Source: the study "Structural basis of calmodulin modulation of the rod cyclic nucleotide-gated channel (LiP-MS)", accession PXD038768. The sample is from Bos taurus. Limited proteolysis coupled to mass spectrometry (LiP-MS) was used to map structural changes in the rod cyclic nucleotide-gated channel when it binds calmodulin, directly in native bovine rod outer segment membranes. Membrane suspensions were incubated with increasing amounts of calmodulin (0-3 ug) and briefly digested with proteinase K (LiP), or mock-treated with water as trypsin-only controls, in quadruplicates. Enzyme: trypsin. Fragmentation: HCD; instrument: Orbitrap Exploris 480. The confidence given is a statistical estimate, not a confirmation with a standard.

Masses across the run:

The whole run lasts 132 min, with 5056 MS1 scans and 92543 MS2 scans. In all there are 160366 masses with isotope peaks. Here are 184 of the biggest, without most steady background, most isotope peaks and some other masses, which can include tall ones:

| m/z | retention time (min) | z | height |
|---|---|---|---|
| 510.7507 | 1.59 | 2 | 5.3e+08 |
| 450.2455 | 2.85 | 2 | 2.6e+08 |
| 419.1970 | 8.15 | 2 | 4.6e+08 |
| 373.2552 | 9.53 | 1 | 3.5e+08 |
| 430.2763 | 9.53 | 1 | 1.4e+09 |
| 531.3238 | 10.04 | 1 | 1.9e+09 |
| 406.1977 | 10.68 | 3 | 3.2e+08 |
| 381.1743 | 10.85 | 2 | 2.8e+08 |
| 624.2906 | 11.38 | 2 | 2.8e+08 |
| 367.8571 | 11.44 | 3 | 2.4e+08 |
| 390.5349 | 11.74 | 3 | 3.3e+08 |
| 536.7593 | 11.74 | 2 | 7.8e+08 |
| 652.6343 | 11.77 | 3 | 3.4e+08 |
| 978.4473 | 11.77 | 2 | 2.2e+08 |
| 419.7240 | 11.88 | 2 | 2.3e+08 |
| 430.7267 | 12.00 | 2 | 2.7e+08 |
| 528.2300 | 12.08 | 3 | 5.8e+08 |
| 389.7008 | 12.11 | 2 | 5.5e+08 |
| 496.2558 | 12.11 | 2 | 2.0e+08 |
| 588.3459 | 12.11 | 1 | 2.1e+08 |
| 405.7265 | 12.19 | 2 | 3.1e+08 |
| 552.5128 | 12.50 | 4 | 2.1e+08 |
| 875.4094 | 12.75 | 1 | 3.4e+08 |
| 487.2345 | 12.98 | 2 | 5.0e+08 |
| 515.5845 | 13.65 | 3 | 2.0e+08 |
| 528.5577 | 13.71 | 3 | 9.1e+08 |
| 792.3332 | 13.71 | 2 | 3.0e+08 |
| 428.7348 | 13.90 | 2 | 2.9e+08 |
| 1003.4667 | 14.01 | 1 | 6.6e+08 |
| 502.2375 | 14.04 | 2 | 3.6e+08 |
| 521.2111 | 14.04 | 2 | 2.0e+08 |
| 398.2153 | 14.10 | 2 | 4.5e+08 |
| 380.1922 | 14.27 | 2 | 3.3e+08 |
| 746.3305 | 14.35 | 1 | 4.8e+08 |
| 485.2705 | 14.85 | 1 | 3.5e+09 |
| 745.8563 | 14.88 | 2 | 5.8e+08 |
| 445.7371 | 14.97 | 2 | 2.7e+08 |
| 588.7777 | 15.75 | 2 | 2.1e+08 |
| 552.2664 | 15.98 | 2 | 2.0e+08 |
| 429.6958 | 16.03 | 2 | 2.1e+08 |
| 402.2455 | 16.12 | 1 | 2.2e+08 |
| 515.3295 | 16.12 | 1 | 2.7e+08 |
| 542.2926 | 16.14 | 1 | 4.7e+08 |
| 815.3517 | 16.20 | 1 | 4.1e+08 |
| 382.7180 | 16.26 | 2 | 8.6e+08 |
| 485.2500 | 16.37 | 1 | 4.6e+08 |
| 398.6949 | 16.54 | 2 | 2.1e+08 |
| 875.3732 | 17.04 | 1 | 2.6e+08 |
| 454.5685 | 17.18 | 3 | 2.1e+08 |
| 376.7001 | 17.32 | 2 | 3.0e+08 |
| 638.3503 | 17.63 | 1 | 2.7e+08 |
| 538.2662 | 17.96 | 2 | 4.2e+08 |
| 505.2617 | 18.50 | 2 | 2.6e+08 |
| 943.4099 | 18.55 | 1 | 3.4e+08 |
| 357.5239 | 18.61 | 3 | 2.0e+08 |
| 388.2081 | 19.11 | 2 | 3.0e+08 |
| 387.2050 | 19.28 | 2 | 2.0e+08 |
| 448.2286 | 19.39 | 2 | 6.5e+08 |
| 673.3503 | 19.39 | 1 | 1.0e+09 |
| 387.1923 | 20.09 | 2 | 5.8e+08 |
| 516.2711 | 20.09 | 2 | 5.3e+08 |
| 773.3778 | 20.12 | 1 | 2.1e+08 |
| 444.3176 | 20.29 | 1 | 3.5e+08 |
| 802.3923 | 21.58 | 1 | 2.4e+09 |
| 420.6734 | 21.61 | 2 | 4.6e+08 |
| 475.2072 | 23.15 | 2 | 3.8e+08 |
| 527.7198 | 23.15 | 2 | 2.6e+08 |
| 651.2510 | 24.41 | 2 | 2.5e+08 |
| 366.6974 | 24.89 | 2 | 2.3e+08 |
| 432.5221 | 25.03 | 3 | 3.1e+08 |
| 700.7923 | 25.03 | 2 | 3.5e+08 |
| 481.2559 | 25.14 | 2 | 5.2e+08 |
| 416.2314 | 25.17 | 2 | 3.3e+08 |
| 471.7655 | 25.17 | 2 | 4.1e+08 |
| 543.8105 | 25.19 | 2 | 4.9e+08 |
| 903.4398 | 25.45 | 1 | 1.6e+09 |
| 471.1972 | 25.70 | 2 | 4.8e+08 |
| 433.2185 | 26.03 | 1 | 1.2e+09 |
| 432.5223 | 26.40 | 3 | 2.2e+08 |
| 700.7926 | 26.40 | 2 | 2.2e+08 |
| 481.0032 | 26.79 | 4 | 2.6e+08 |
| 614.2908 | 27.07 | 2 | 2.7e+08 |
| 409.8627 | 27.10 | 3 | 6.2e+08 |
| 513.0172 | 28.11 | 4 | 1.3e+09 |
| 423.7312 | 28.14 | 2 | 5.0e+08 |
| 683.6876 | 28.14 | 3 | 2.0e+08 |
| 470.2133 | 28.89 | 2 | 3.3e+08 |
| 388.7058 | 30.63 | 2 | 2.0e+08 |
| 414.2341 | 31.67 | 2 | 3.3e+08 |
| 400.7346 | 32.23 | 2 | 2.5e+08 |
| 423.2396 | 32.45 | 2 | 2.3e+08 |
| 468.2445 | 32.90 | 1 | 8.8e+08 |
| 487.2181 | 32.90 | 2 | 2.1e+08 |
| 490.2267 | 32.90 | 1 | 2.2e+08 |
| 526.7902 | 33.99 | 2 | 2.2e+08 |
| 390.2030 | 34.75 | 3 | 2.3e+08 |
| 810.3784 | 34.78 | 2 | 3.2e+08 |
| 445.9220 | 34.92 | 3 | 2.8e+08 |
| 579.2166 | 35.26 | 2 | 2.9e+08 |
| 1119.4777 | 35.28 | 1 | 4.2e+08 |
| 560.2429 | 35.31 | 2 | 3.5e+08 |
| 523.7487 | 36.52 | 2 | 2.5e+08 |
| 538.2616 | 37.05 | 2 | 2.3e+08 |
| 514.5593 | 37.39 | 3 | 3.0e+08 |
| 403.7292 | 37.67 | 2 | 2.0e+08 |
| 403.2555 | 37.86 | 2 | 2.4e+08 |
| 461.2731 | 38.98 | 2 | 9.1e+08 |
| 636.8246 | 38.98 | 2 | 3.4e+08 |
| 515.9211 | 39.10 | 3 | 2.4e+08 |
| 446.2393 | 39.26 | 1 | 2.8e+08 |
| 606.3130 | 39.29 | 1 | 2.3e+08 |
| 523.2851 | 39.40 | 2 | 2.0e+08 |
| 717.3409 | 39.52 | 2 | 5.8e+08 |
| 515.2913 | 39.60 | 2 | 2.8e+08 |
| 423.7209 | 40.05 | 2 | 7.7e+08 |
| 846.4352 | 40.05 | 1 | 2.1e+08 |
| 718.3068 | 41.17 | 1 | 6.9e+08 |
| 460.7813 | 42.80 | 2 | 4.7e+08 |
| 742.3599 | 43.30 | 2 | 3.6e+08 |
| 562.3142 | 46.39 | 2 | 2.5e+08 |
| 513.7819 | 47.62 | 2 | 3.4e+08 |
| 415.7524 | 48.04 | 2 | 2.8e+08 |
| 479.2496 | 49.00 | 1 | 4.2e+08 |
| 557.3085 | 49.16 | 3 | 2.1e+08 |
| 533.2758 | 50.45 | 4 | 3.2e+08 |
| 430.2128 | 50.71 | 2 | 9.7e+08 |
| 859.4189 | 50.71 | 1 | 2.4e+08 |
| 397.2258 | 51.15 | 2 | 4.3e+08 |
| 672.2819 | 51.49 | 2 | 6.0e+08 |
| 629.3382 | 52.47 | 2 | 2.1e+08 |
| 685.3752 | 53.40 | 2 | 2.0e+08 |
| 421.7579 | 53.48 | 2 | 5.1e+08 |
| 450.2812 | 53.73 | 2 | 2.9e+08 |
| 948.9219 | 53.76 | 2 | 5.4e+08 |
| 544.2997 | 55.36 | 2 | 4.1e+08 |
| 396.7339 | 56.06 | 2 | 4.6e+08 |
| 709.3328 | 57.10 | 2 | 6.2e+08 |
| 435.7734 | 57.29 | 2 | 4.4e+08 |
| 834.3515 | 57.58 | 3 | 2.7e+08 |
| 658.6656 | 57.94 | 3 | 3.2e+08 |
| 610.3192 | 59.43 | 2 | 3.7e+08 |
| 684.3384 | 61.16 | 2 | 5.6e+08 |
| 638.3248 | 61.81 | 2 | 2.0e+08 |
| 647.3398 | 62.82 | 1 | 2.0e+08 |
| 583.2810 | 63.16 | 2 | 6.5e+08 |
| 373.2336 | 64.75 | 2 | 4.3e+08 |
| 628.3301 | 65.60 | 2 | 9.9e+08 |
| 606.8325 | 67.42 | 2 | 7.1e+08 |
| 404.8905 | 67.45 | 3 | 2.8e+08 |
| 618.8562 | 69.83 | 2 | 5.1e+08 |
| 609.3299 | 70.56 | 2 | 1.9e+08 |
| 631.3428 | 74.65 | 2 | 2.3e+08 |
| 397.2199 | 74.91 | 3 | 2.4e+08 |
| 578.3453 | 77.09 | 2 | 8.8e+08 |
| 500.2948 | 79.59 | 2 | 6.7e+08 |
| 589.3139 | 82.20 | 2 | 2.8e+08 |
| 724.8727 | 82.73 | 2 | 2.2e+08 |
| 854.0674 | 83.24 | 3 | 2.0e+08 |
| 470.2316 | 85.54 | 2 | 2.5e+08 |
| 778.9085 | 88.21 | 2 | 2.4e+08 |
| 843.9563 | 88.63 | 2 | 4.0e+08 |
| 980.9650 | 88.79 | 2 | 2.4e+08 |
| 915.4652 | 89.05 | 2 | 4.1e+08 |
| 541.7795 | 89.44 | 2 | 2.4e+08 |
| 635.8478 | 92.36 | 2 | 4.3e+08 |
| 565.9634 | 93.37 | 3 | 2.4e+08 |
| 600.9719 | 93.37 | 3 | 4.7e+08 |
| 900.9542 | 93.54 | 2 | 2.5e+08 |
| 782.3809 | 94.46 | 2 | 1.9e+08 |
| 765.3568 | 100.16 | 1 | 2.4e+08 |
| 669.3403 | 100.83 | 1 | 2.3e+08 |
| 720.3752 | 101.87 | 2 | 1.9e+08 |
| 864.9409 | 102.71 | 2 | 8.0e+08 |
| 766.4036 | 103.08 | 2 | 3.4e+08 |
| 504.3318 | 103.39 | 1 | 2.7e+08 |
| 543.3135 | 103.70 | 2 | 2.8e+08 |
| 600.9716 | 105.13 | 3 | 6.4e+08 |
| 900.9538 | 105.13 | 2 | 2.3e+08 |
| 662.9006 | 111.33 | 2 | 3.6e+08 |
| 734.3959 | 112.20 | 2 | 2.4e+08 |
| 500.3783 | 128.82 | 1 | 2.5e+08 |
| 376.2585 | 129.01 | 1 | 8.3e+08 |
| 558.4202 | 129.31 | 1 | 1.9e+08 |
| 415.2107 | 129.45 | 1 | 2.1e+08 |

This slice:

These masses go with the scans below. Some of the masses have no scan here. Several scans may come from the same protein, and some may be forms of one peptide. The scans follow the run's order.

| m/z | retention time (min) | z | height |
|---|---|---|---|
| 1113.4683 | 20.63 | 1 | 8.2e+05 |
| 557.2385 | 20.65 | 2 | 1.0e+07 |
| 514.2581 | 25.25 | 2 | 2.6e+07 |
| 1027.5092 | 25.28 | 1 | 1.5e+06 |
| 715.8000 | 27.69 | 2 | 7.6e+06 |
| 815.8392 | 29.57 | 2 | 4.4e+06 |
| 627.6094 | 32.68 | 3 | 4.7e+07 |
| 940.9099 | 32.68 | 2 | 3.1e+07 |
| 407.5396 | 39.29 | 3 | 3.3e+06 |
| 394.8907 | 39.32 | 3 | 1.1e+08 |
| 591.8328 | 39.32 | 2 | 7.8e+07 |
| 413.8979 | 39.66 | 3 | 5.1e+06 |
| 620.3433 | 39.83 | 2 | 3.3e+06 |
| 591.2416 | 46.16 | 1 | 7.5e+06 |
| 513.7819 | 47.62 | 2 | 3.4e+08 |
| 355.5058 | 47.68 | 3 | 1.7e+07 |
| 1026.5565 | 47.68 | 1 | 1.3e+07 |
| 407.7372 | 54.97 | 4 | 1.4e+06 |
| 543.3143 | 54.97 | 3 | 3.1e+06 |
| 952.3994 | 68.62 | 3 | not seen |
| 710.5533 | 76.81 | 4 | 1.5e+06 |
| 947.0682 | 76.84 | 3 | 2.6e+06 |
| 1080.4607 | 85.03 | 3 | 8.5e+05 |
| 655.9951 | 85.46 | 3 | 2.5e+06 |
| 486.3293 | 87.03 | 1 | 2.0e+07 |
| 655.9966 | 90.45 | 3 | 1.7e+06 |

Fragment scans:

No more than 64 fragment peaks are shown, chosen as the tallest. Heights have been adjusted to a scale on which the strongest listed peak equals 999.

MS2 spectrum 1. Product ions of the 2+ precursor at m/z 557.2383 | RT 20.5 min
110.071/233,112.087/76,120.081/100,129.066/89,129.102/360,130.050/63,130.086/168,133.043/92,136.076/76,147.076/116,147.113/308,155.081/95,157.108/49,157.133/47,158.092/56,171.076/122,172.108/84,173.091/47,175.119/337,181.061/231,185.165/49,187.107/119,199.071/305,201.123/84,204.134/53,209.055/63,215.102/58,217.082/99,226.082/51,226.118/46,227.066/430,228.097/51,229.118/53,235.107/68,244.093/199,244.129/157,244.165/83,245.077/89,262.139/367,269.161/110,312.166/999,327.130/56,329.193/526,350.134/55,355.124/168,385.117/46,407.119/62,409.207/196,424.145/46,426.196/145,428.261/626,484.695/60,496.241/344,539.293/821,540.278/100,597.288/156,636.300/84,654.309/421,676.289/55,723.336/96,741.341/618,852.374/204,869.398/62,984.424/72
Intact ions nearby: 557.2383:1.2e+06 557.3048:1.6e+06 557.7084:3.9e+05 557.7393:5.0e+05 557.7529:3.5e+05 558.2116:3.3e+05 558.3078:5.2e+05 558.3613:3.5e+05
Fragment ions:
* 147.11 = y1
* 262.14 = y2
* 409.21 = y3
* 496.24 = y4
* 597.29 = y5
* 654.31 = y6
* 741.34 = y7
* 869.40 = y8
* 984.42 = y9
* 245.08 = b2
* 129.10 = y1-H2O
* 130.09 = y1-NH3
* 244.13 = y2-H2O
* 636.30 = y6-H2O
* 723.34 = y7-H2O
* 852.37 = y8-NH3
* 426.20 = y8-H2O++
* 227.07 = b2-H2O
* 355.12 = b3-H2O
* 217.08 = a2
* 350.13 = internal-SFD
* 120.08 = Imm-F
Peptide candidates:
1) EDQSGTSFDK (99%)
Protein: Sodium/potassium-transporting ATPase subunit alpha (ATP1A3, A0A3Q1N346)

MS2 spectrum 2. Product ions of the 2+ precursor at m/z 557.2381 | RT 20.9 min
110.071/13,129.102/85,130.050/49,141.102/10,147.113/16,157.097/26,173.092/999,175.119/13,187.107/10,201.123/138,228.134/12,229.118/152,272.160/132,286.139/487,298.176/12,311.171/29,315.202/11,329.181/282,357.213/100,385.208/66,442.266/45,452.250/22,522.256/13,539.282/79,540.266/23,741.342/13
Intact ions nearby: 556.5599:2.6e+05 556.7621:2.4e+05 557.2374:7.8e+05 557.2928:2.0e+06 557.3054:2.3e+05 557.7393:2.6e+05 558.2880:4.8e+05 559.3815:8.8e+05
Fragment ions:
* 147.11 = y1
* 741.34 = y7
* 129.10 = y1-H2O
Peptide candidates:
1) EDQSGTSFDK (60%)
Protein: Sodium/potassium-transporting ATPase subunit alpha (ATP1A3, A0A3Q1N346), if the peptide is right

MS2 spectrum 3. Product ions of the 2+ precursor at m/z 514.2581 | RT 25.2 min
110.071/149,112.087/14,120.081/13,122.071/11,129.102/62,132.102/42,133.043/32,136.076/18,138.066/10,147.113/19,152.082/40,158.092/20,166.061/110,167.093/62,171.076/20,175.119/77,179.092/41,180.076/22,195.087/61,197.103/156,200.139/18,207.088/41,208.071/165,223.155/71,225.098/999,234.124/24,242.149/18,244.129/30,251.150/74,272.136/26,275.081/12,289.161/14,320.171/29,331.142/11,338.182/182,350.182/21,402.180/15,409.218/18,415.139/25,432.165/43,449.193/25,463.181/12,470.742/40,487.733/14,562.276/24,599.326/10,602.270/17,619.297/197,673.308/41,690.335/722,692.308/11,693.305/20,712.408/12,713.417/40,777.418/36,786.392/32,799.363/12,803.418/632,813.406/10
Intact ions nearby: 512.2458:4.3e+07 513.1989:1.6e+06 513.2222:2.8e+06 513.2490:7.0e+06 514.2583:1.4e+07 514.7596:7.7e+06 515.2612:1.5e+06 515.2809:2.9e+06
Fragment ions:
* 175.12 = y1
* 289.16 = y2
* 449.19 = y3
* 562.28 = y4
* 619.30 = y5
* 690.34 = y6
* 803.42 = y7
* 470.74 = y8++
* 225.10 = b2
* 338.18 = b3
* 409.22 = b4
* 158.09 = y1-NH3
* 272.14 = y2-NH3
* 432.17 = y3-NH3
* 602.27 = y5-NH3
* 673.31 = y6-NH3
* 786.39 = y7-NH3
* 207.09 = b2-H2O
* 320.17 = b3-H2O
* 197.10 = a2
* 223.16 = internal-HI-CO
* 242.15 = internal-IAG
* 251.15 = internal-HI
* 275.08 = internal-C[Carbamidomethyl]N
* 331.14 = internal-GLC[Carbamidomethyl]
* 402.18 = internal-AGLC[Carbamidomethyl]
* 110.07 = Imm-H
* 112.09 = Imm-R-NH3
* 133.04 = Imm-C(cam)
Peptide candidates:
1) SHIAGLC[Carbamidomethyl]NR (99%)
Protein: Sodium/potassium-transporting ATPase subunit alpha (ATP1A3, A0A3Q1N346)

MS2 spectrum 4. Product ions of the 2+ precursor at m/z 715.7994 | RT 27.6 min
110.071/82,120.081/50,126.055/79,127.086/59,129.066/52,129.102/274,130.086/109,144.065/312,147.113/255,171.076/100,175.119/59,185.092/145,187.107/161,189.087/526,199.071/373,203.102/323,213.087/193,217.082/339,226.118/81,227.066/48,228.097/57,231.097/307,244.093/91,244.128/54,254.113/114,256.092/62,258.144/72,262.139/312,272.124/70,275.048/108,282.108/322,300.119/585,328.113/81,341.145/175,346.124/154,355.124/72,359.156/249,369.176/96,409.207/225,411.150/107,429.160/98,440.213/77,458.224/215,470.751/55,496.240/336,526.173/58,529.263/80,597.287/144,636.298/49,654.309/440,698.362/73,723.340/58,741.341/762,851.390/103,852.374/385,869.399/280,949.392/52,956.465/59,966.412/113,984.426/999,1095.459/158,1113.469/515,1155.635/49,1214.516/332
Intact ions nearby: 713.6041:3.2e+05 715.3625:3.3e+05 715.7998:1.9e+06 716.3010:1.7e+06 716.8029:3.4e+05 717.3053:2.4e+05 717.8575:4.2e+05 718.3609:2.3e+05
Compared with scan 1, the neutral mass is about 317.12 Da heavier. Recurring here: scan 1's y2, y3, y4, y5, y6, y7, y8 and y9.
Fragment ions:
* 147.11 = y1
* 262.14 = y2
* 409.21 = y3
* 496.24 = y4
* 597.29 = y5
* 654.31 = y6
* 741.34 = y7
* 869.40 = y8
* 984.43 = y9
* 1113.47 = y10
* 1214.52 = y11
* 217.08 = b2
* 129.10 = y1-H2O
* 130.09 = y1-NH3
* 244.13 = y2-H2O
* 636.30 = y6-H2O
* 851.39 = y8-H2O
* 852.37 = y8-NH3
* 966.41 = y9-H2O
* 1095.46 = y10-H2O
* 199.07 = b2-H2O
* 300.12 = b3-H2O
* 429.16 = b4-H2O
* 189.09 = a2
* 185.09 = internal-TT-H2O
* 203.10 = internal-TT
* 213.09 = internal-TE-H2O
* 231.10 = internal-TE
* 244.09 = internal-DQ
* 328.11 = internal-TED-H2O
* 346.12 = internal-TED
* 120.08 = Imm-F
Peptide candidates:
1) DTTEDQSGTSFDK (99%)
Protein: Sodium/potassium-transporting ATPase subunit alpha (ATP1A3, A0A3Q1N346)

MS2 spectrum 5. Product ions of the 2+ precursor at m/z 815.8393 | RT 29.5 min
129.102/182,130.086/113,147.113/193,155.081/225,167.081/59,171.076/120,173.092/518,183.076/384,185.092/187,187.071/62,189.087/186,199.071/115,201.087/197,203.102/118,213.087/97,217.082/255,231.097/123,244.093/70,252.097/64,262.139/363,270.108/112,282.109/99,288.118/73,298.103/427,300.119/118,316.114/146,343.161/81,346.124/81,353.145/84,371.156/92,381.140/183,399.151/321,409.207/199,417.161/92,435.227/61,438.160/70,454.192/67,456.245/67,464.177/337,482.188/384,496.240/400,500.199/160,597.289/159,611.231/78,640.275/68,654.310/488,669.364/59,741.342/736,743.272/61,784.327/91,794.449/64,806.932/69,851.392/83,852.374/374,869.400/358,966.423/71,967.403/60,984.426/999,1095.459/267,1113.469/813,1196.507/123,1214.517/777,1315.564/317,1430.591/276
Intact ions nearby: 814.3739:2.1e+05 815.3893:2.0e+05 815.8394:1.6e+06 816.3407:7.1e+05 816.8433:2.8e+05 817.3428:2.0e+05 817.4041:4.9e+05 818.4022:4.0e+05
Relative to scan 4, the neutral mass is about 200.08 Da heavier. Recurring here: scan 4's y4, y5, y6, y7, y8, y9, y10 and y11. Moved by the same mass: that scan's b2 to 417.16 (b4 here).
Fragment ions:
* 147.11 = y1
* 262.14 = y2
* 409.21 = y3
* 496.24 = y4
* 597.29 = y5
* 654.31 = y6
* 741.34 = y7
* 869.40 = y8
* 984.43 = y9
* 1113.47 = y10
* 1214.52 = y11
* 1315.56 = y12
* 1430.59 = y13
* 201.09 = b2
* 316.11 = b3
* 417.16 = b4
* 129.10 = y1-H2O
* 130.09 = y1-NH3
* 851.39 = y8-H2O
* 852.37 = y8-NH3
* 966.42 = y9-H2O
* 967.40 = y9-NH3
* 1095.46 = y10-H2O
* 1196.51 = y11-H2O
* 183.08 = b2-H2O
* 298.10 = b3-H2O
* 399.15 = b4-H2O
* 500.20 = b5-H2O
* 173.09 = a2
* 288.12 = a3
* 171.08 = internal-TS-H2O
* 185.09 = internal-TT-H2O
* 187.07 = internal-AD
* 189.09 = internal-TS
* 199.07 = internal-DT-H2O
* 203.10 = internal-TT
* 213.09 = internal-TE-H2O
* 217.08 = internal-DT
* 231.10 = internal-TE
* 244.09 = internal-DQ
* 346.12 = internal-TED
Peptide candidates:
1) EADTTEDQSGTSFDK (99%)
Protein: Sodium/potassium-transporting ATPase subunit alpha (ATP1A3, A0A3Q1N346)

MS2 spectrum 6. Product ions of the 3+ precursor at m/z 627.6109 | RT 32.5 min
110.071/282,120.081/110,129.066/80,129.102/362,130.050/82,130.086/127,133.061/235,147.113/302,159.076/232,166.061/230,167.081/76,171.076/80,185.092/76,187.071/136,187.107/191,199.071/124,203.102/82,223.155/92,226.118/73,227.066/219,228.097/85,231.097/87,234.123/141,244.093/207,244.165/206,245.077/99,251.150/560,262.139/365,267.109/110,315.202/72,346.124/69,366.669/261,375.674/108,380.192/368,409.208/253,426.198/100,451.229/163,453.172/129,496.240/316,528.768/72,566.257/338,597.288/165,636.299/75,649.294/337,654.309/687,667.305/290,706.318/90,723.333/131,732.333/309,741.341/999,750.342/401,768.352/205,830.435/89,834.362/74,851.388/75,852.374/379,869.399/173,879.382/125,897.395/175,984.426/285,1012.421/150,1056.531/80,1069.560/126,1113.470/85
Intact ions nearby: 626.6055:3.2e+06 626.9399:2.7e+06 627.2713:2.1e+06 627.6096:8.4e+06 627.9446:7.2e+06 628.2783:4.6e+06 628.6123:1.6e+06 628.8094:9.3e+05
Against scan 5, the neutral mass is about 250.15 Da heavier. The peaks in common include that scan's y3, y4, y5, y6, y7, y8, y9 and y10. Moved by the same mass: that scan's b2 to 451.23 (b4 here), b3 to 566.26 (b5 here), b4 to 667.31 (b6 here).
Fragment ions:
* 147.11 = y1
* 262.14 = y2
* 409.21 = y3
* 496.24 = y4
* 597.29 = y5
* 654.31 = y6
* 741.34 = y7
* 869.40 = y8
* 984.43 = y9
* 1113.47 = y10
* 251.15 = b2
* 380.19 = b3
* 451.23 = b4
* 226.12 = b4++
* 566.26 = b5
* 667.31 = b6
* 768.35 = b7
* 897.40 = b8
* 1012.42 = b9
* 129.10 = y1-H2O
* 130.09 = y1-NH3
* 636.30 = y6-H2O
* 723.33 = y7-H2O
* 851.39 = y8-H2O
* 852.37 = y8-NH3
* 426.20 = y8-H2O++
* 649.29 = b6-H2O
* 750.34 = b7-H2O
* 375.67 = b7-H2O++
* 879.38 = b8-H2O
* 223.16 = a2
* 159.08 = internal-GT
* 185.09 = internal-TT-H2O
* 187.07 = internal-AD
* 203.10 = internal-TT
* 227.07 = internal-ED-H2O
* 231.10 = internal-TE
* 244.09 = internal-DQ
* 245.08 = internal-ED
* 267.11 = internal-HE
* 346.12 = internal-TED
* 453.17 = internal-HEAD
* 110.07 = Imm-H
* 120.08 = Imm-F
Peptide candidates:
1) IHEADTTEDQSGTSFDK (99%)
Protein: Sodium/potassium-transporting ATPase subunit alpha (ATP1A3, A0A3Q1N346)

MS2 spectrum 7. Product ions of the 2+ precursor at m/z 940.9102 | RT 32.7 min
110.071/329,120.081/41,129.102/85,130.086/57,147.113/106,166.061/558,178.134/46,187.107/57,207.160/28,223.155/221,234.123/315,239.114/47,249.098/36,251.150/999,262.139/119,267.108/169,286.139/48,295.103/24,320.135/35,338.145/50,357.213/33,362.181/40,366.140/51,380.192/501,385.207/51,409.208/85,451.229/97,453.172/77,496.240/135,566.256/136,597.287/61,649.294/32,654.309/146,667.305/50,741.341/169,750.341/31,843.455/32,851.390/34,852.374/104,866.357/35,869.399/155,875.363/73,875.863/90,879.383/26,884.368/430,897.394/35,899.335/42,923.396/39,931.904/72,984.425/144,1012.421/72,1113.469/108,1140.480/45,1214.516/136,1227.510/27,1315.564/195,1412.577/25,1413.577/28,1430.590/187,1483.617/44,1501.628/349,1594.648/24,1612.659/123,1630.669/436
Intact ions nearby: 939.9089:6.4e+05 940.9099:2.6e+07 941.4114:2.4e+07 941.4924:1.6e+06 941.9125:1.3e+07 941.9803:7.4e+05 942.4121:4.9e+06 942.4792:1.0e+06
Same neutral mass as scan 6, at another charge and at about the same time. Recurring here: scan 6's y3, y4, y5, y6, y7, y8, y9 and y10.
Fragment ions:
* 147.11 = y1
* 262.14 = y2
* 409.21 = y3
* 496.24 = y4
* 597.29 = y5
* 654.31 = y6
* 741.34 = y7
* 869.40 = y8
* 984.43 = y9
* 1113.47 = y10
* 1214.52 = y11
* 1315.56 = y12
* 1430.59 = y13
* 1501.63 = y14
* 1630.67 = y15
* 884.37 = y16++
* 251.15 = b2
* 380.19 = b3
* 451.23 = b4
* 566.26 = b5
* 667.31 = b6
* 897.39 = b8
* 1012.42 = b9
* 1140.48 = b10
* 1227.51 = b11
* 129.10 = y1-H2O
* 130.09 = y1-NH3
* 851.39 = y8-H2O
* 852.37 = y8-NH3
* 1412.58 = y13-H2O
* 1483.62 = y14-H2O
* 1612.66 = y15-H2O
* 875.36 = y16-H2O++
* 875.86 = y16-NH3++
* 362.18 = b3-H2O
* 649.29 = b6-H2O
* 750.34 = b7-H2O
* 879.38 = b8-H2O
* 223.16 = a2
* 931.90 = p-H2O++
* 239.11 = internal-HE-CO
* 249.10 = internal-HE-H2O
* 267.11 = internal-HE
* 320.14 = internal-HEA-H2O
* 338.15 = internal-HEA
* 453.17 = internal-HEAD
* 110.07 = Imm-H
* 120.08 = Imm-F
* 1413.58 = y13-H2O iso1
Peptide candidates:
1) IHEADTTEDQSGTSFDK (99%)
Protein: Sodium/potassium-transporting ATPase subunit alpha (ATP1A3, A0A3Q1N346)

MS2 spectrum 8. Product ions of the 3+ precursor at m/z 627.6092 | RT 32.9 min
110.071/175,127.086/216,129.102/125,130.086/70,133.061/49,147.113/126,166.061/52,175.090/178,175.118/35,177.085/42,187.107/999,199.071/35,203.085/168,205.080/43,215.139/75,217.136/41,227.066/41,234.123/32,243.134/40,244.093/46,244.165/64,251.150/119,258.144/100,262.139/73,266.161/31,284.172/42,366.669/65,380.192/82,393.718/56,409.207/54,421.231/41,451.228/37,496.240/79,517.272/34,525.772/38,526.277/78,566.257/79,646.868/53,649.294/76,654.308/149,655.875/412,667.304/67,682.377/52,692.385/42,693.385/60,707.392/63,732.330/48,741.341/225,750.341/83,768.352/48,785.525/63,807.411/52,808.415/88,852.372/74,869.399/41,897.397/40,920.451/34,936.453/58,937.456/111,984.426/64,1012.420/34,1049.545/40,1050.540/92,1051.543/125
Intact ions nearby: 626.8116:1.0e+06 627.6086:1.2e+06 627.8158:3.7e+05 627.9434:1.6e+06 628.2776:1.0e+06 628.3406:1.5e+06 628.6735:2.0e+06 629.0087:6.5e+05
Same neutral mass as scan 7, at another charge and at about the same time. Recurring here: scan 7's y1, y2, y3, y4, y6, y7, y8 and y9.
Fragment ions:
* 147.11 = y1
* 262.14 = y2
* 409.21 = y3
* 496.24 = y4
* 654.31 = y6
* 741.34 = y7
* 869.40 = y8
* 984.43 = y9
* 251.15 = b2
* 380.19 = b3
* 451.23 = b4
* 566.26 = b5
* 667.30 = b6
* 768.35 = b7
* 897.40 = b8
* 1012.42 = b9
* 129.10 = y1-H2O
* 130.09 = y1-NH3
* 852.37 = y8-NH3
* 649.29 = b6-H2O
* 750.34 = b7-H2O
* 110.07 = Imm-H
Peptide candidates:
1) IHEADTTEDQSGTSFDK (99%)
Protein: Sodium/potassium-transporting ATPase subunit alpha (ATP1A3, A0A3Q1N346)

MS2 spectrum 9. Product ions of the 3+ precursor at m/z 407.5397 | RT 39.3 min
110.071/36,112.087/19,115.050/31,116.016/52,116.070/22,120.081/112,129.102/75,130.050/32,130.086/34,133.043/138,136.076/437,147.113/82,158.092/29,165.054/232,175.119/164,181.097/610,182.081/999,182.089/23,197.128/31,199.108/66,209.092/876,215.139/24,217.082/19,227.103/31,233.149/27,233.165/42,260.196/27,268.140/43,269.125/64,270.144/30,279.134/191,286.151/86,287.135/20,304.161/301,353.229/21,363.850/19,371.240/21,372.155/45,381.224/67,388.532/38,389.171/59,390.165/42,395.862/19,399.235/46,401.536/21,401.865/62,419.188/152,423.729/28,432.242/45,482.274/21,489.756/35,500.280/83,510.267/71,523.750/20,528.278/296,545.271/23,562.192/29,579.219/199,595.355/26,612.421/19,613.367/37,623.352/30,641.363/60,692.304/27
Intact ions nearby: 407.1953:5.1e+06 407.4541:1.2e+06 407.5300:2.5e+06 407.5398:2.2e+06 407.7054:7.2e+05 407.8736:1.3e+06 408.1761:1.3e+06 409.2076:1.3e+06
Fragment ions: nothing assigned
Peptide candidates: no reliable match

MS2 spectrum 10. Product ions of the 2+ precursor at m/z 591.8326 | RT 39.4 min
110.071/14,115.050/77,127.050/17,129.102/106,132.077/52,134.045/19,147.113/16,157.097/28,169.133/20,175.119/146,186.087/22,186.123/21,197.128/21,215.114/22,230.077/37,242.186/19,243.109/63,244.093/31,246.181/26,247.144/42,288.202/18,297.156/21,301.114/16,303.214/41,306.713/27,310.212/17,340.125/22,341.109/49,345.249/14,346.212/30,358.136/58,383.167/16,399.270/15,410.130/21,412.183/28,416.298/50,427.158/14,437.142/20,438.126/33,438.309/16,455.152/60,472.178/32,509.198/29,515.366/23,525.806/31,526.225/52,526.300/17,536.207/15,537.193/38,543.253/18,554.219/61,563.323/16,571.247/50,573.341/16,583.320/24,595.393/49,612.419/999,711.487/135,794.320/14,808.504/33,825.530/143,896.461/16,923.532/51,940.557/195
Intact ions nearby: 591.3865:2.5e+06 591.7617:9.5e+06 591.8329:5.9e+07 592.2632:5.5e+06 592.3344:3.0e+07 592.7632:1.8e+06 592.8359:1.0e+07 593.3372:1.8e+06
Fragment ions:
* 175.12 = y1
* 303.21 = y2
* 416.30 = y3
* 515.37 = y4
* 612.42 = y5
* 306.71 = y5++
* 711.49 = y6
* 825.53 = y7
* 940.56 = y8
* 563.32 = y10++
* 115.05 = b2
* 243.11 = b3
* 358.14 = b4
* 472.18 = b5
* 571.25 = b6
* 399.27 = y3-NH3
* 595.39 = y5-NH3
* 808.50 = y7-NH3
* 923.53 = y8-NH3
* 525.81 = y9-H2O++
* 526.30 = y9-NH3++
* 340.13 = b4-H2O
* 341.11 = b4-NH3
* 455.15 = b5-NH3
* 554.22 = b6-NH3
* 215.11 = a3
* 543.25 = a6
* 583.32 = p-NH3++
* 169.13 = internal-VP-CO
* 186.09 = internal-GQ
* 197.13 = internal-VP
* 230.08 = internal-DN
* 242.19 = internal-LK
* 244.09 = internal-QD
* 301.11 = internal-GQD
* 310.21 = internal-PVL
* 438.31 = internal-PVLK
Peptide candidates:
1) GGQDNVPVLKR (99%)
Protein: Sodium/potassium-transporting ATPase subunit alpha (ATP1A3, A0A3Q1N346)

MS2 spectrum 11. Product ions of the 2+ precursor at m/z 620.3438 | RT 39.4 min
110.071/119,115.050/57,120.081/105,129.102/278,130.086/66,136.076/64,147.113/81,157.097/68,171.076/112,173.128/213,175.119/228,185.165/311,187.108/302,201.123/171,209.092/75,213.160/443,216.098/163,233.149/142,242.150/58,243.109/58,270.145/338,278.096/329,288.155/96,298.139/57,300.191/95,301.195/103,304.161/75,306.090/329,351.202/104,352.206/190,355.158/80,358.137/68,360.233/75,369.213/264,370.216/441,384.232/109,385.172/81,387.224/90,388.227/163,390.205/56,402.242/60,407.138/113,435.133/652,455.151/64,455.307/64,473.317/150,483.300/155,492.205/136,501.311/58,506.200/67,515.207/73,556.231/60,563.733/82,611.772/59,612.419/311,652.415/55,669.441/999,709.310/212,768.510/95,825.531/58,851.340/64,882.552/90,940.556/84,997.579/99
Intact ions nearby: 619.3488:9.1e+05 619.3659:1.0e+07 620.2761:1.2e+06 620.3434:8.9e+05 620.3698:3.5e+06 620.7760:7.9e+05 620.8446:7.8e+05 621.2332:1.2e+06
Relative to scan 10, the neutral mass is about 57.02 Da heavier. The peaks in common include that scan's b2, b3, b4 and y1. Shifted by that mass: scan 10's y2 to 360.23, y3 to 473.32, y5 to 669.44, y6 to 768.51, y7 to 882.55.
Fragment ions:
* 175.12 = y1
* 360.23 = y2
* 473.32 = y3
* 669.44 = y5
* 768.51 = y6
* 882.55 = y7
* 997.58 = y8
* 115.05 = b2
* 243.11 = b3
* 358.14 = b4
* 455.31 = y3-H2O
* 652.42 = y5-NH3
* 455.15 = b5-NH3
Peptide candidates:
1) GGQDNVPVLK[Carbamidomethyl]R (90%)
Protein: Sodium/potassium-transporting ATPase subunit alpha (ATP1A3, A0A3Q1N346)

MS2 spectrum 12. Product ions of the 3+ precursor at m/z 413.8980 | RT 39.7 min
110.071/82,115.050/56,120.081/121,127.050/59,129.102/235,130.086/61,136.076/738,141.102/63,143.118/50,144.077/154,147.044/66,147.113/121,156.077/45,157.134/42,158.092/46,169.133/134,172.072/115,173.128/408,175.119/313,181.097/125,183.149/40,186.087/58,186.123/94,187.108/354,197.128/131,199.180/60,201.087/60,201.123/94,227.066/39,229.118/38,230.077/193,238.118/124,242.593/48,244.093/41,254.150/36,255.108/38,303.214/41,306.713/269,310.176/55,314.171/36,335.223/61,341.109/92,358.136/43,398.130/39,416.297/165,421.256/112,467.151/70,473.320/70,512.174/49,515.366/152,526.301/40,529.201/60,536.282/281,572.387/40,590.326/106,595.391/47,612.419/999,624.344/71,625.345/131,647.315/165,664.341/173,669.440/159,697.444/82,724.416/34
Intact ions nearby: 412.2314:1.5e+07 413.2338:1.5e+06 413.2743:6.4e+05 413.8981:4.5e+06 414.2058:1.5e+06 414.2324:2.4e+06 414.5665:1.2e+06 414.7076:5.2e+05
Against scan 10, this peptide measures about 57.02 Da heavier. Recurring here: scan 10's y1, y2, y3, y4, y5 and y5++. Shifted by that mass: that scan's b2 to 172.07, b5 to 529.20.
Fragment ions:
* 175.12 = y1
* 303.21 = y2
* 416.30 = y3
* 515.37 = y4
* 612.42 = y5
* 306.71 = y5++
* 115.05 = b1
* 172.07 = b2
* 529.20 = b5
* 158.09 = y1-NH3
* 595.39 = y5-NH3
* 526.30 = y9-NH3++
* 398.13 = b4-NH3
* 512.17 = b5-NH3
* 144.08 = a2
* 358.14 = internal-QDN
Peptide candidates:
1) [Carbamidomethyl]-GGQDNVPVLKR (60%)
Protein: Sodium/potassium-transporting ATPase subunit alpha (ATP1A3, A0A3Q1N346), if the peptide is right

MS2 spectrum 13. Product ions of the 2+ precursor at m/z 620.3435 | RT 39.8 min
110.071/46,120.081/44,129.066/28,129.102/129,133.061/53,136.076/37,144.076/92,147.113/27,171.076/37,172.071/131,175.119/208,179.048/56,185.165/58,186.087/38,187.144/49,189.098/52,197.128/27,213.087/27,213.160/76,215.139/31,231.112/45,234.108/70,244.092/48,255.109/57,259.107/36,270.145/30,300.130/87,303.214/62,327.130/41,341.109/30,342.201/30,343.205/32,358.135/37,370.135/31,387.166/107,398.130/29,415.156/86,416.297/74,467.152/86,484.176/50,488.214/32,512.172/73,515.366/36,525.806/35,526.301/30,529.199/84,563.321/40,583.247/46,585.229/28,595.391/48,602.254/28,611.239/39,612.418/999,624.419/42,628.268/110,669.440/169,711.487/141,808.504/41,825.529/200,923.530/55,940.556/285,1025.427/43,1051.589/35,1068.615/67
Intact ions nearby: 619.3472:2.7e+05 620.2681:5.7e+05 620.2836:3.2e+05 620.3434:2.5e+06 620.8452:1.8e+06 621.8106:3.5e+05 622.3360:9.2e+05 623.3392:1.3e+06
Relative to scan 10, the neutral mass is about 57.02 Da heavier. The peaks in common include that scan's y2, y3, y4, y5, y6, y7, y8 and y10++. Shifted by that mass: scan 10's b2 to 172.07, b3 to 300.13, b4 to 415.16, b5 to 529.20, b6 to 628.27.
Fragment ions:
* 175.12 = y1
* 303.21 = y2
* 416.30 = y3
* 515.37 = y4
* 612.42 = y5
* 711.49 = y6
* 825.53 = y7
* 940.56 = y8
* 1068.62 = y9
* 563.32 = y10++
* 172.07 = b2
* 300.13 = b3
* 415.16 = b4
* 529.20 = b5
* 628.27 = b6
* 595.39 = y5-NH3
* 808.50 = y7-NH3
* 923.53 = y8-NH3
* 1051.59 = y9-NH3
* 525.81 = y9-H2O++
* 526.30 = y9-NH3++
* 398.13 = b4-NH3
* 512.17 = b5-NH3
* 611.24 = b6-NH3
* 144.08 = a2
* 185.17 = internal-VL-CO
* 186.09 = internal-GQ
* 197.13 = internal-VP
* 213.16 = internal-VL
* 244.09 = internal-QD
* 358.14 = internal-QDN
Peptide candidates:
1) [Carbamidomethyl]-GGQDNVPVLKR (85%)
Protein: Sodium/potassium-transporting ATPase subunit alpha (ATP1A3, A0A3Q1N346)

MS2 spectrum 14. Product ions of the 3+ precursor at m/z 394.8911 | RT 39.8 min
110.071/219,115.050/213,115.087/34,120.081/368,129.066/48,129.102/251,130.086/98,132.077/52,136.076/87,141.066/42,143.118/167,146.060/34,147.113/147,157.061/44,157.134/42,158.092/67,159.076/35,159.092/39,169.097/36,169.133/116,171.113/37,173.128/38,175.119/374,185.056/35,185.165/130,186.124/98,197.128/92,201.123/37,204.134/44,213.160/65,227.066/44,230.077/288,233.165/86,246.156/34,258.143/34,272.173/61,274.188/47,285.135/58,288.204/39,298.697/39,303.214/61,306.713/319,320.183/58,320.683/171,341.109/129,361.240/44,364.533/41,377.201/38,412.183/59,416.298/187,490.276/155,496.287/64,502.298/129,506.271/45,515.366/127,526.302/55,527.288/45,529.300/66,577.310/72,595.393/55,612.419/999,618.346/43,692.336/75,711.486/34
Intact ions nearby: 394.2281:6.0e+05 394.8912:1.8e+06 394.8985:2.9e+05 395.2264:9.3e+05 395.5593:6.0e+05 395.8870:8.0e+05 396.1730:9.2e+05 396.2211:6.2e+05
Same neutral mass as scan 10, at another charge and at about the same time. Recurring here: scan 10's b2, y1, y2, y3, y4, y5, y5++ and y6.
Fragment ions:
* 175.12 = y1
* 303.21 = y2
* 416.30 = y3
* 515.37 = y4
* 612.42 = y5
* 306.71 = y5++
* 711.49 = y6
* 115.05 = b2
* 158.09 = y1-NH3
* 595.39 = y5-NH3
* 526.30 = y9-NH3++
* 341.11 = b4-NH3
Peptide candidates:
1) GGQDNVPVLKR (99%)
Protein: Sodium/potassium-transporting ATPase subunit alpha (ATP1A3, A0A3Q1N346)

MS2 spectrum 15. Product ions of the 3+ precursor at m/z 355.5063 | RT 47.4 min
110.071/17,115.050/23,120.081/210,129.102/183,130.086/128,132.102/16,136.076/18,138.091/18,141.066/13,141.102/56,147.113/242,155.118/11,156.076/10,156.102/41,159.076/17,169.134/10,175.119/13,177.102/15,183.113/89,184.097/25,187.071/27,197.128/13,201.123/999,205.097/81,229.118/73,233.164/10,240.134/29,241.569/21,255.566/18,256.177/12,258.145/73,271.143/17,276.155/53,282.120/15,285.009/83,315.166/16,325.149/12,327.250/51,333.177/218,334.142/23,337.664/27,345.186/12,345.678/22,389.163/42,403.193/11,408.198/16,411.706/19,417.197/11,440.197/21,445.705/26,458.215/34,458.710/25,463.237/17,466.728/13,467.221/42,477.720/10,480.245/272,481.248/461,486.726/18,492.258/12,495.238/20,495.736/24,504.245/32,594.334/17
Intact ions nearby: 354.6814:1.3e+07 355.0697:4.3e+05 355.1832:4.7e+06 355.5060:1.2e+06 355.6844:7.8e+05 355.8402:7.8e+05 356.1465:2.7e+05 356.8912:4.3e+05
Fragment ions:
* 147.11 = y1
* 411.71 = y7++
* 504.25 = y9++
* 115.05 = b2
* 129.10 = y1-H2O
* 130.09 = y1-NH3
* 403.19 = y7-NH3++
* 466.73 = y8-H2O++
* 467.22 = y8-NH3++
* 495.24 = y9-H2O++
* 495.74 = y9-NH3++
Peptide candidates:
1) GGQDNVPVLK and a calcium ion in place of two protons (+37.947 Da), position not fixed by the fragments (30%)
Protein: Sodium/potassium-transporting ATPase subunit alpha (ATP1A3, A0A3Q1N346), if the peptide is right

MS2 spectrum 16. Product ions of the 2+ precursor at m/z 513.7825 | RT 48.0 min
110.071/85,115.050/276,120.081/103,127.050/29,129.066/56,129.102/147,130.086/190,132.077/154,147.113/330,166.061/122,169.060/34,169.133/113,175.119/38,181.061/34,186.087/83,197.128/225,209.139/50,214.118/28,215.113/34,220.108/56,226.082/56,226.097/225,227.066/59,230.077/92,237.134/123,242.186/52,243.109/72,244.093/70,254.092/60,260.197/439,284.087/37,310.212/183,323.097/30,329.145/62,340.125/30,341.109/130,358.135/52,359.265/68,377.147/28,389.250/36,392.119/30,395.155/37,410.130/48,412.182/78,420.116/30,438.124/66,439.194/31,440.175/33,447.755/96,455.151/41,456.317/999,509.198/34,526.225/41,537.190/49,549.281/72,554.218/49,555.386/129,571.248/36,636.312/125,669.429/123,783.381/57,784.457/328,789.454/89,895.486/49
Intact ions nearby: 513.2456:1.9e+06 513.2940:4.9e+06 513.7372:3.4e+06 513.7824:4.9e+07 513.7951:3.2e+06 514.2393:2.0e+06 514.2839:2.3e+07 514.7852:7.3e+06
Against scan 10, this peptide measures about 156.10 Da lighter. Recurring here: scan 10's b2, b3, b4 and b6. Shifted by that mass: scan 10's y2 to 147.11 (y1 here), y3 to 260.20 (y2 here), y4 to 359.27 (y3 here), y5 to 456.32 (y4 here), y6 to 555.39 (y5 here).
Fragment ions:
* 147.11 = y1
* 260.20 = y2
* 359.27 = y3
* 456.32 = y4
* 555.39 = y5
* 669.43 = y6
* 784.46 = y7
* 115.05 = b2
* 243.11 = b3
* 358.14 = b4
* 571.25 = b6
* 129.10 = y1-H2O
* 130.09 = y1-NH3
* 242.19 = y2-H2O
* 895.49 = y8-NH3
* 447.76 = y8-H2O++
* 226.08 = b3-NH3
* 340.13 = b4-H2O
* 341.11 = b4-NH3
* 455.15 = b5-NH3
* 554.22 = b6-NH3
* 215.11 = a3
* 169.13 = internal-VP-CO
* 186.09 = internal-GQ
* 197.13 = internal-VP
* 214.12 = internal-NV
* 230.08 = internal-DN
* 310.21 = internal-PVL
* 329.15 = internal-DNV
Peptide candidates:
1) GGQDNVPVLK (99%)
Protein: Sodium/potassium-transporting ATPase subunit alpha (ATP1A3, A0A3Q1N346)
Probably mixed in: ENFSC[Carbamidomethyl]LTR, 2+, precursor 513.74. Ions: y1 175.12, b2 244.09, y3 389.25, y4 549.28, y5 636.31, y6 783.38

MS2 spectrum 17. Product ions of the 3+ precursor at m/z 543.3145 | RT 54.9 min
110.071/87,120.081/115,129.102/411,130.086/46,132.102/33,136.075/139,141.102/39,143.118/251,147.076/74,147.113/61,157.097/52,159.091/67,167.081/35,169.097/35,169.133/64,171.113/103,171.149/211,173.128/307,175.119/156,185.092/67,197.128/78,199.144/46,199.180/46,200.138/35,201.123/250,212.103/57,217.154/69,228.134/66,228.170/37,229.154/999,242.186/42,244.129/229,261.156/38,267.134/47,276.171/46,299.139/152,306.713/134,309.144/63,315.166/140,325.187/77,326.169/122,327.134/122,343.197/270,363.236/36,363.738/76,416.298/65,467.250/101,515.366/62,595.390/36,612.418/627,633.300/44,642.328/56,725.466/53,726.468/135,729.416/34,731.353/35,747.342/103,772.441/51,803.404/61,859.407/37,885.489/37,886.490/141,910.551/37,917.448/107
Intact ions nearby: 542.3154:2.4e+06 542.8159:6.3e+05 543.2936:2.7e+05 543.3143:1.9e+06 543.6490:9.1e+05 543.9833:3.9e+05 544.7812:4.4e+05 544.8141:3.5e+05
Compared with scan 13, the neutral mass is about 388.25 Da heavier. Shared peaks include that scan's y1, y3, y4 and y5. Moved by the same mass: that scan's b4 to 803.40 (b8 here), b5 to 917.45 (b9 here).
Fragment ions:
* 175.12 = y1
* 416.30 = y3
* 515.37 = y4
* 612.42 = y5
* 306.71 = y5++
* 729.42 = y13++
* 171.11 = b2
* 803.40 = b8
* 917.45 = b9
* 200.14 = y3-NH3++
* 595.39 = y5-NH3
* 143.12 = a2
* 120.08 = Imm-F
Peptide candidates:
1) AVFKGGQDNVPVLKR (99%)
Protein: Sodium/potassium-transporting ATPase subunit alpha (ATP1A3, A0A3Q1N346)

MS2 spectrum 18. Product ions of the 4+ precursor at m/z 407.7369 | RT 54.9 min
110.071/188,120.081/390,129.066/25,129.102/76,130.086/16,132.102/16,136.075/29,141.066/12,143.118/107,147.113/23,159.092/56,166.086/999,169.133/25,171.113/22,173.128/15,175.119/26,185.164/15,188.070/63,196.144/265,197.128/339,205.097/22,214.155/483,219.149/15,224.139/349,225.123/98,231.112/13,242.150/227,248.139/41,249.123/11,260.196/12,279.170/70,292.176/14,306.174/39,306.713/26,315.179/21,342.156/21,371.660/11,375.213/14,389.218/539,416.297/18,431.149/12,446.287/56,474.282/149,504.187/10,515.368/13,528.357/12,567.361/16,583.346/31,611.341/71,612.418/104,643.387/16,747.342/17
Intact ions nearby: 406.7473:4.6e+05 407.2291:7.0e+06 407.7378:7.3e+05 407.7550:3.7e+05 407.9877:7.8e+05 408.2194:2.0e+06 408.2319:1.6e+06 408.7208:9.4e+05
The same neutral mass as scan 17, in a different charge state and at about the same time. The peaks in common include scan 17's b2, y1, y3, y4, y5 and y5++.
Fragment ions:
* 175.12 = y1
* 416.30 = y3
* 515.37 = y4
* 612.42 = y5
* 306.71 = y5++
* 171.11 = b2
* 143.12 = a2
* 120.08 = Imm-F
Peptide candidates:
1) AVFKGGQDNVPVLKR (90%)
Protein: Sodium/potassium-transporting ATPase subunit alpha (ATP1A3, A0A3Q1N346)

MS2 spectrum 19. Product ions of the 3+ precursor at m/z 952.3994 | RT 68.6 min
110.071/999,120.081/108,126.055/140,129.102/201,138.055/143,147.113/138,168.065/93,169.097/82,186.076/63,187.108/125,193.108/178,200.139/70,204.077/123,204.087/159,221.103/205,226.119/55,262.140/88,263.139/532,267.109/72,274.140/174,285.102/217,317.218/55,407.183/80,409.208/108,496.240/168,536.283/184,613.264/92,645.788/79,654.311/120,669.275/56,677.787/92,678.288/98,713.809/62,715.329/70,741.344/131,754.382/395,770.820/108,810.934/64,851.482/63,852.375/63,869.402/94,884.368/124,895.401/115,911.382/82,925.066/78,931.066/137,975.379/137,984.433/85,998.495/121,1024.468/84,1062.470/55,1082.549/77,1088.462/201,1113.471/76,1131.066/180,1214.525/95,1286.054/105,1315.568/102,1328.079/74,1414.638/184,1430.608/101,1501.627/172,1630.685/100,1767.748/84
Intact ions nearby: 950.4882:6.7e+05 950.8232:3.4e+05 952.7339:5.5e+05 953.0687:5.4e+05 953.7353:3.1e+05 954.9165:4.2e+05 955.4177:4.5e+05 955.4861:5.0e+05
Against scan 6, this peptide measures about 974.37 Da heavier. Shared peaks include that scan's y2, y3, y4, y6, y7, y8, y9 and y10.
Fragment ions:
* 147.11 = y1
* 262.14 = y2
* 409.21 = y3
* 496.24 = y4
* 654.31 = y6
* 741.34 = y7
* 869.40 = y8
* 984.43 = y9
* 1113.47 = y10
* 1214.53 = y11
* 1315.57 = y12
* 1430.61 = y13
* 1501.63 = y14
* 1630.69 = y15
* 1767.75 = y16
* 884.37 = y16++
* 1286.05 = y22++
* 285.10 = b2
* 975.38 = b7
* 1088.46 = b8
* 613.26 = b9++
* 677.79 = b10++
* 770.82 = b12++
* 129.10 = y1-H2O
* 852.38 = y8-NH3
* 221.10 = b2-CH4SO
* 407.18 = b3-CH4SO
* 911.38 = b7-CH4SO
* 1024.47 = b8-CH4SO
* 669.28 = b10-NH3++
* 931.07 = p-CH4SO+++
* 267.11 = internal-HE
* 110.07 = Imm-H
* 120.08 = Imm-F
* 678.29 = b10++ iso1
Peptide candidates:
1) HM[Oxidation]WFDNQIHEADTTEDQSGTSFDK (99%)
Protein: Sodium/potassium-transporting ATPase subunit alpha (ATP1A3, A0A3Q1N346)

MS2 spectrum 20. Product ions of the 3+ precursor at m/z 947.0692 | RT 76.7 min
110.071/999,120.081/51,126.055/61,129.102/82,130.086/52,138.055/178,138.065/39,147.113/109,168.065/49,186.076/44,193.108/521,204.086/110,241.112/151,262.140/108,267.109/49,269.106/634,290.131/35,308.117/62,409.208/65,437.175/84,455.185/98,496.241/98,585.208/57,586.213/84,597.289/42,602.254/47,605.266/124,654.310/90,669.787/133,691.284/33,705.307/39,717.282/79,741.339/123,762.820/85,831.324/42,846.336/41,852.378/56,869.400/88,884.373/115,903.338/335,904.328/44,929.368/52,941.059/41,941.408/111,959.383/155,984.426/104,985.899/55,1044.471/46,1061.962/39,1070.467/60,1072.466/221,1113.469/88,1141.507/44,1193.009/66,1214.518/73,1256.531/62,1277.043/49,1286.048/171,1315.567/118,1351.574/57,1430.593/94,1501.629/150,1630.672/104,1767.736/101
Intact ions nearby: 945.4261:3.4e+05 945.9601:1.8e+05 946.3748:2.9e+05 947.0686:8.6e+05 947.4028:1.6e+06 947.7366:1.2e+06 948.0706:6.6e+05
Relative to scan 19, this peptide measures about 15.99 Da lighter. Shared peaks include scan 19's y11, y12, y13, y14, y15, y16, y16++ and y22++. Shifted by that mass, divided by the ion's charge: scan 19's b2 to 269.11, b7 to 959.38, b8 to 1072.47, b9++ to 605.27, b10++ to 669.79.
Fragment ions:
* 147.11 = y1
* 262.14 = y2
* 409.21 = y3
* 496.24 = y4
* 597.29 = y5
* 654.31 = y6
* 741.34 = y7
* 869.40 = y8
* 984.43 = y9
* 1113.47 = y10
* 1214.52 = y11
* 1315.57 = y12
* 1430.59 = y13
* 1501.63 = y14
* 1630.67 = y15
* 1767.74 = y16
* 884.37 = y16++
* 1061.96 = y19++
* 1193.01 = y21++
* 1286.05 = y22++
* 1351.57 = y23++
* 269.11 = b2
* 455.19 = b3
* 602.25 = b4
* 717.28 = b5
* 831.32 = b6
* 959.38 = b7
* 1072.47 = b8
* 605.27 = b9++
* 669.79 = b10++
* 705.31 = b11++
* 762.82 = b12++
* 985.90 = b16++
* 129.10 = y1-H2O
* 130.09 = y1-NH3
* 852.38 = y8-NH3
* 1277.04 = y22-H2O++
* 437.18 = b3-H2O
* 241.11 = a2
* 1044.47 = a8
* 941.06 = p-H2O+++
* 267.11 = internal-HE
* 110.07 = Imm-H
* 120.08 = Imm-F
Peptide candidates:
1) HMWFDNQIHEADTTEDQSGTSFDK (99%)
Protein: Sodium/potassium-transporting ATPase subunit alpha (ATP1A3, A0A3Q1N346)

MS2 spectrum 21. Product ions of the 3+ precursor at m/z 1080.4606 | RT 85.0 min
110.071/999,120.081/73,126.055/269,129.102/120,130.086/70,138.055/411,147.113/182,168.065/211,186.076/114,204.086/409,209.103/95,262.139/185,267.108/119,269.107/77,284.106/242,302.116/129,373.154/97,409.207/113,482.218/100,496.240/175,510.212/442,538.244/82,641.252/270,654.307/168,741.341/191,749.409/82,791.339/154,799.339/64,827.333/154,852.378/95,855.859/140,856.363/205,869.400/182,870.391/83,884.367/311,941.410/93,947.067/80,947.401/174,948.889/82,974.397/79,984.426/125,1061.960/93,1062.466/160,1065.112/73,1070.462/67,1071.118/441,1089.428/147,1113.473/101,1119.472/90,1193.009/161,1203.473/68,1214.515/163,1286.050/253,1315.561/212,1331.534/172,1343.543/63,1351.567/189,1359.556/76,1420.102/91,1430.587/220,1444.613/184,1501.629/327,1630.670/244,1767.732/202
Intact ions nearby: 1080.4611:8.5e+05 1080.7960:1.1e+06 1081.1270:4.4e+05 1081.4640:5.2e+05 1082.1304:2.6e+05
Against scan 19, this peptide measures about 384.18 Da heavier. The peaks in common include scan 19's y11, y12, y13, y14, y15, y16, y16++ and y22++. Moved by the same mass: that scan's b7 to 1359.56 (b11 here).
Fragment ions:
* 147.11 = y1
* 262.14 = y2
* 409.21 = y3
* 496.24 = y4
* 654.31 = y6
* 741.34 = y7
* 869.40 = y8
* 984.43 = y9
* 1113.47 = y10
* 1214.52 = y11
* 1315.56 = y12
* 1430.59 = y13
* 1501.63 = y14
* 1630.67 = y15
* 1767.73 = y16
* 884.37 = y16++
* 1061.96 = y19++
* 1119.47 = y20++
* 1193.01 = y21++
* 1286.05 = y22++
* 1351.57 = y23++
* 1420.10 = y24++
* 538.24 = b5
* 1359.56 = b11
* 129.10 = y1-H2O
* 130.09 = y1-NH3
* 852.38 = y8-NH3
* 209.10 = internal-AH
* 267.11 = internal-HE
* 269.11 = internal-HM
* 110.07 = Imm-H
* 120.08 = Imm-F
* 1062.47 = y19++ iso1
Peptide candidates:
1) M[Oxidation]T[Dehydrated]VAHMWFDNQIHEADTTEDQSGTSFDK (80%)
Protein: Sodium/potassium-transporting ATPase subunit alpha (ATP1A3, A0A3Q1N346), if the peptide is right

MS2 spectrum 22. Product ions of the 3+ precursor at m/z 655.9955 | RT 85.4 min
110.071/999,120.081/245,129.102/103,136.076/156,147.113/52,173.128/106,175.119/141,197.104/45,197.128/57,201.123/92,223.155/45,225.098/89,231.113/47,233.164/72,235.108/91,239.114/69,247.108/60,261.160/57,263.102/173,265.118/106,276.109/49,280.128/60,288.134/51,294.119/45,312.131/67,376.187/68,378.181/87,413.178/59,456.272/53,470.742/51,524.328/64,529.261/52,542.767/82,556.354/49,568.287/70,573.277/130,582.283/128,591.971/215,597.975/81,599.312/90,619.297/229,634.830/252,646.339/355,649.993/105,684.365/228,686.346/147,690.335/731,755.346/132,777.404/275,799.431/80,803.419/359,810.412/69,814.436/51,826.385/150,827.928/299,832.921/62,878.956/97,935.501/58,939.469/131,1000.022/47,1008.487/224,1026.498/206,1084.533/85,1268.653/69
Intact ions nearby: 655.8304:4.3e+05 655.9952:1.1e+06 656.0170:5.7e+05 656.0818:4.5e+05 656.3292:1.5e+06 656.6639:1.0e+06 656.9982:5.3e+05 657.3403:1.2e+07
Fragment ions: nothing assigned
Peptide candidates: not identified

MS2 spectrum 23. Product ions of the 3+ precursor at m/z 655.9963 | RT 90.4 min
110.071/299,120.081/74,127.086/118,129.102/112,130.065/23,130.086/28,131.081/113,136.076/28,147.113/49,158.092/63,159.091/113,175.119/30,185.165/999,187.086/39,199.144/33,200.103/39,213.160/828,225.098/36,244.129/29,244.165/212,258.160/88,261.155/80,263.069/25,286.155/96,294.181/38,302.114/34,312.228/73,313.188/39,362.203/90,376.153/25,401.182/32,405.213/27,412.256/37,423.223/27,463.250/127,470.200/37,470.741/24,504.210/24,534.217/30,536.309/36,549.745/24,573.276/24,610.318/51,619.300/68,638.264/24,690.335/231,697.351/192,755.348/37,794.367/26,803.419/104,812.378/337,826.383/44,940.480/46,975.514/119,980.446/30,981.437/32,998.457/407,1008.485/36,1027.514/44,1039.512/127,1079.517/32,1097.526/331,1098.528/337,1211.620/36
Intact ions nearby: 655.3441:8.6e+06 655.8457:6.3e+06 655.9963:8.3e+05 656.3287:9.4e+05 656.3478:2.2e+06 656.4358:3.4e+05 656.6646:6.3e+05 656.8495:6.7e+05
Fragment ions:
* 175.12 = y1
* 225.10 = y3++
* 619.30 = y5
* 690.34 = y6
* 803.42 = y7
* 940.48 = y8
* 470.74 = y8++
* 1027.51 = y9
* 1211.62 = y11
* 470.20 = b4
* 755.35 = b6
* 826.38 = b7
* 158.09 = y1-NH3
* 638.26 = b5-H2O
* 1008.49 = b9-H2O
* 573.28 = b10-H2O++
* 110.07 = Imm-H
* 159.09 = Imm-W
Peptide candidates:
1) [Carbamidomethyl]-SSHTWVALSHIAGLC[Carbamidomethyl]NR (40%)
2) SSH[Carbamidomethyl]TWVALSHIAGLC[Carbamidomethyl]NR (30%)
Protein: Sodium/potassium-transporting ATPase subunit alpha (ATP1A3, A0A3Q1N346), if the peptide is right

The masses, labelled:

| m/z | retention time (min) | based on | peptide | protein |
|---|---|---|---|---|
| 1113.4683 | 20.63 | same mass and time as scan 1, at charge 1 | EDQSGTSFDK | ATP1A3 |
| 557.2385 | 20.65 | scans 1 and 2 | EDQSGTSFDK | ATP1A3 |
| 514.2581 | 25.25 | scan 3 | SHIAGLC[Carbamidomethyl]NR | ATP1A3 |
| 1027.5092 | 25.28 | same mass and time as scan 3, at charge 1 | SHIAGLC[Carbamidomethyl]NR | ATP1A3 |
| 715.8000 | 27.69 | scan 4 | DTTEDQSGTSFDK | ATP1A3 |
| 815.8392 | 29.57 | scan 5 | EADTTEDQSGTSFDK | ATP1A3 |
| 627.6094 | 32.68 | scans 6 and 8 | IHEADTTEDQSGTSFDK | ATP1A3 |
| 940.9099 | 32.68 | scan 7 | IHEADTTEDQSGTSFDK | ATP1A3 |
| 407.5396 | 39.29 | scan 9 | no label | - |
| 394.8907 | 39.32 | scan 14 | GGQDNVPVLKR | ATP1A3 |
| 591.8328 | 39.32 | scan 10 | GGQDNVPVLKR | ATP1A3 |
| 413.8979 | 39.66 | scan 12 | [Carbamidomethyl]-GGQDNVPVLKR (uncertain) | ATP1A3, if the peptide is right |
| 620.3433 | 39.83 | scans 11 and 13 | GGQDNVPVLK[Carbamidomethyl]R | ATP1A3 |
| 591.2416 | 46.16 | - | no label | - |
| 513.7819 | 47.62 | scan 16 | GGQDNVPVLK | ATP1A3 |
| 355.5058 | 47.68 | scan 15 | GGQDNVPVLK with a calcium ion in place of two protons (+37.947 Da) (unlocalised) (only a guess) | ATP1A3, if the peptide is right |
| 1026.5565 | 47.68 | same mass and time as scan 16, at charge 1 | GGQDNVPVLK | ATP1A3 |
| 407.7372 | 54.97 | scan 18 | AVFKGGQDNVPVLKR | ATP1A3 |
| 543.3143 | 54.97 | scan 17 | AVFKGGQDNVPVLKR | ATP1A3 |
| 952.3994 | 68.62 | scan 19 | HM[Oxidation]WFDNQIHEADTTEDQSGTSFDK | ATP1A3 |
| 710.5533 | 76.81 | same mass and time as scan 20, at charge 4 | HMWFDNQIHEADTTEDQSGTSFDK | ATP1A3 |
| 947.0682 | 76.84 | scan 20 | HMWFDNQIHEADTTEDQSGTSFDK | ATP1A3 |
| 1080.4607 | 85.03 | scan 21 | M[Oxidation]T[Dehydrated]VAHMWFDNQIHEADTTEDQSGTSFDK (uncertain) | ATP1A3, if the peptide is right |
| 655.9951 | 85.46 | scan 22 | no label | - |
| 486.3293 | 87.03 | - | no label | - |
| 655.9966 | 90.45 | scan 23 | [Carbamidomethyl]-SSHTWVALSHIAGLC[Carbamidomethyl]NR (only a guess) | ATP1A3, if the peptide is right |

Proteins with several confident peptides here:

- Scans 1, 3, 4, 5, 6, 7, 8, 10, 11, 13, 14, 16, 17, 18, 19 and 20: 9 peptides of Sodium/potassium-transporting ATPase subunit alpha (ATP1A3, A0A3Q1N346). These scans cover residues 381-404 and 413-436 of its 1014 residues. Scans 2, 12, 15, 21 and 23 may belong here too.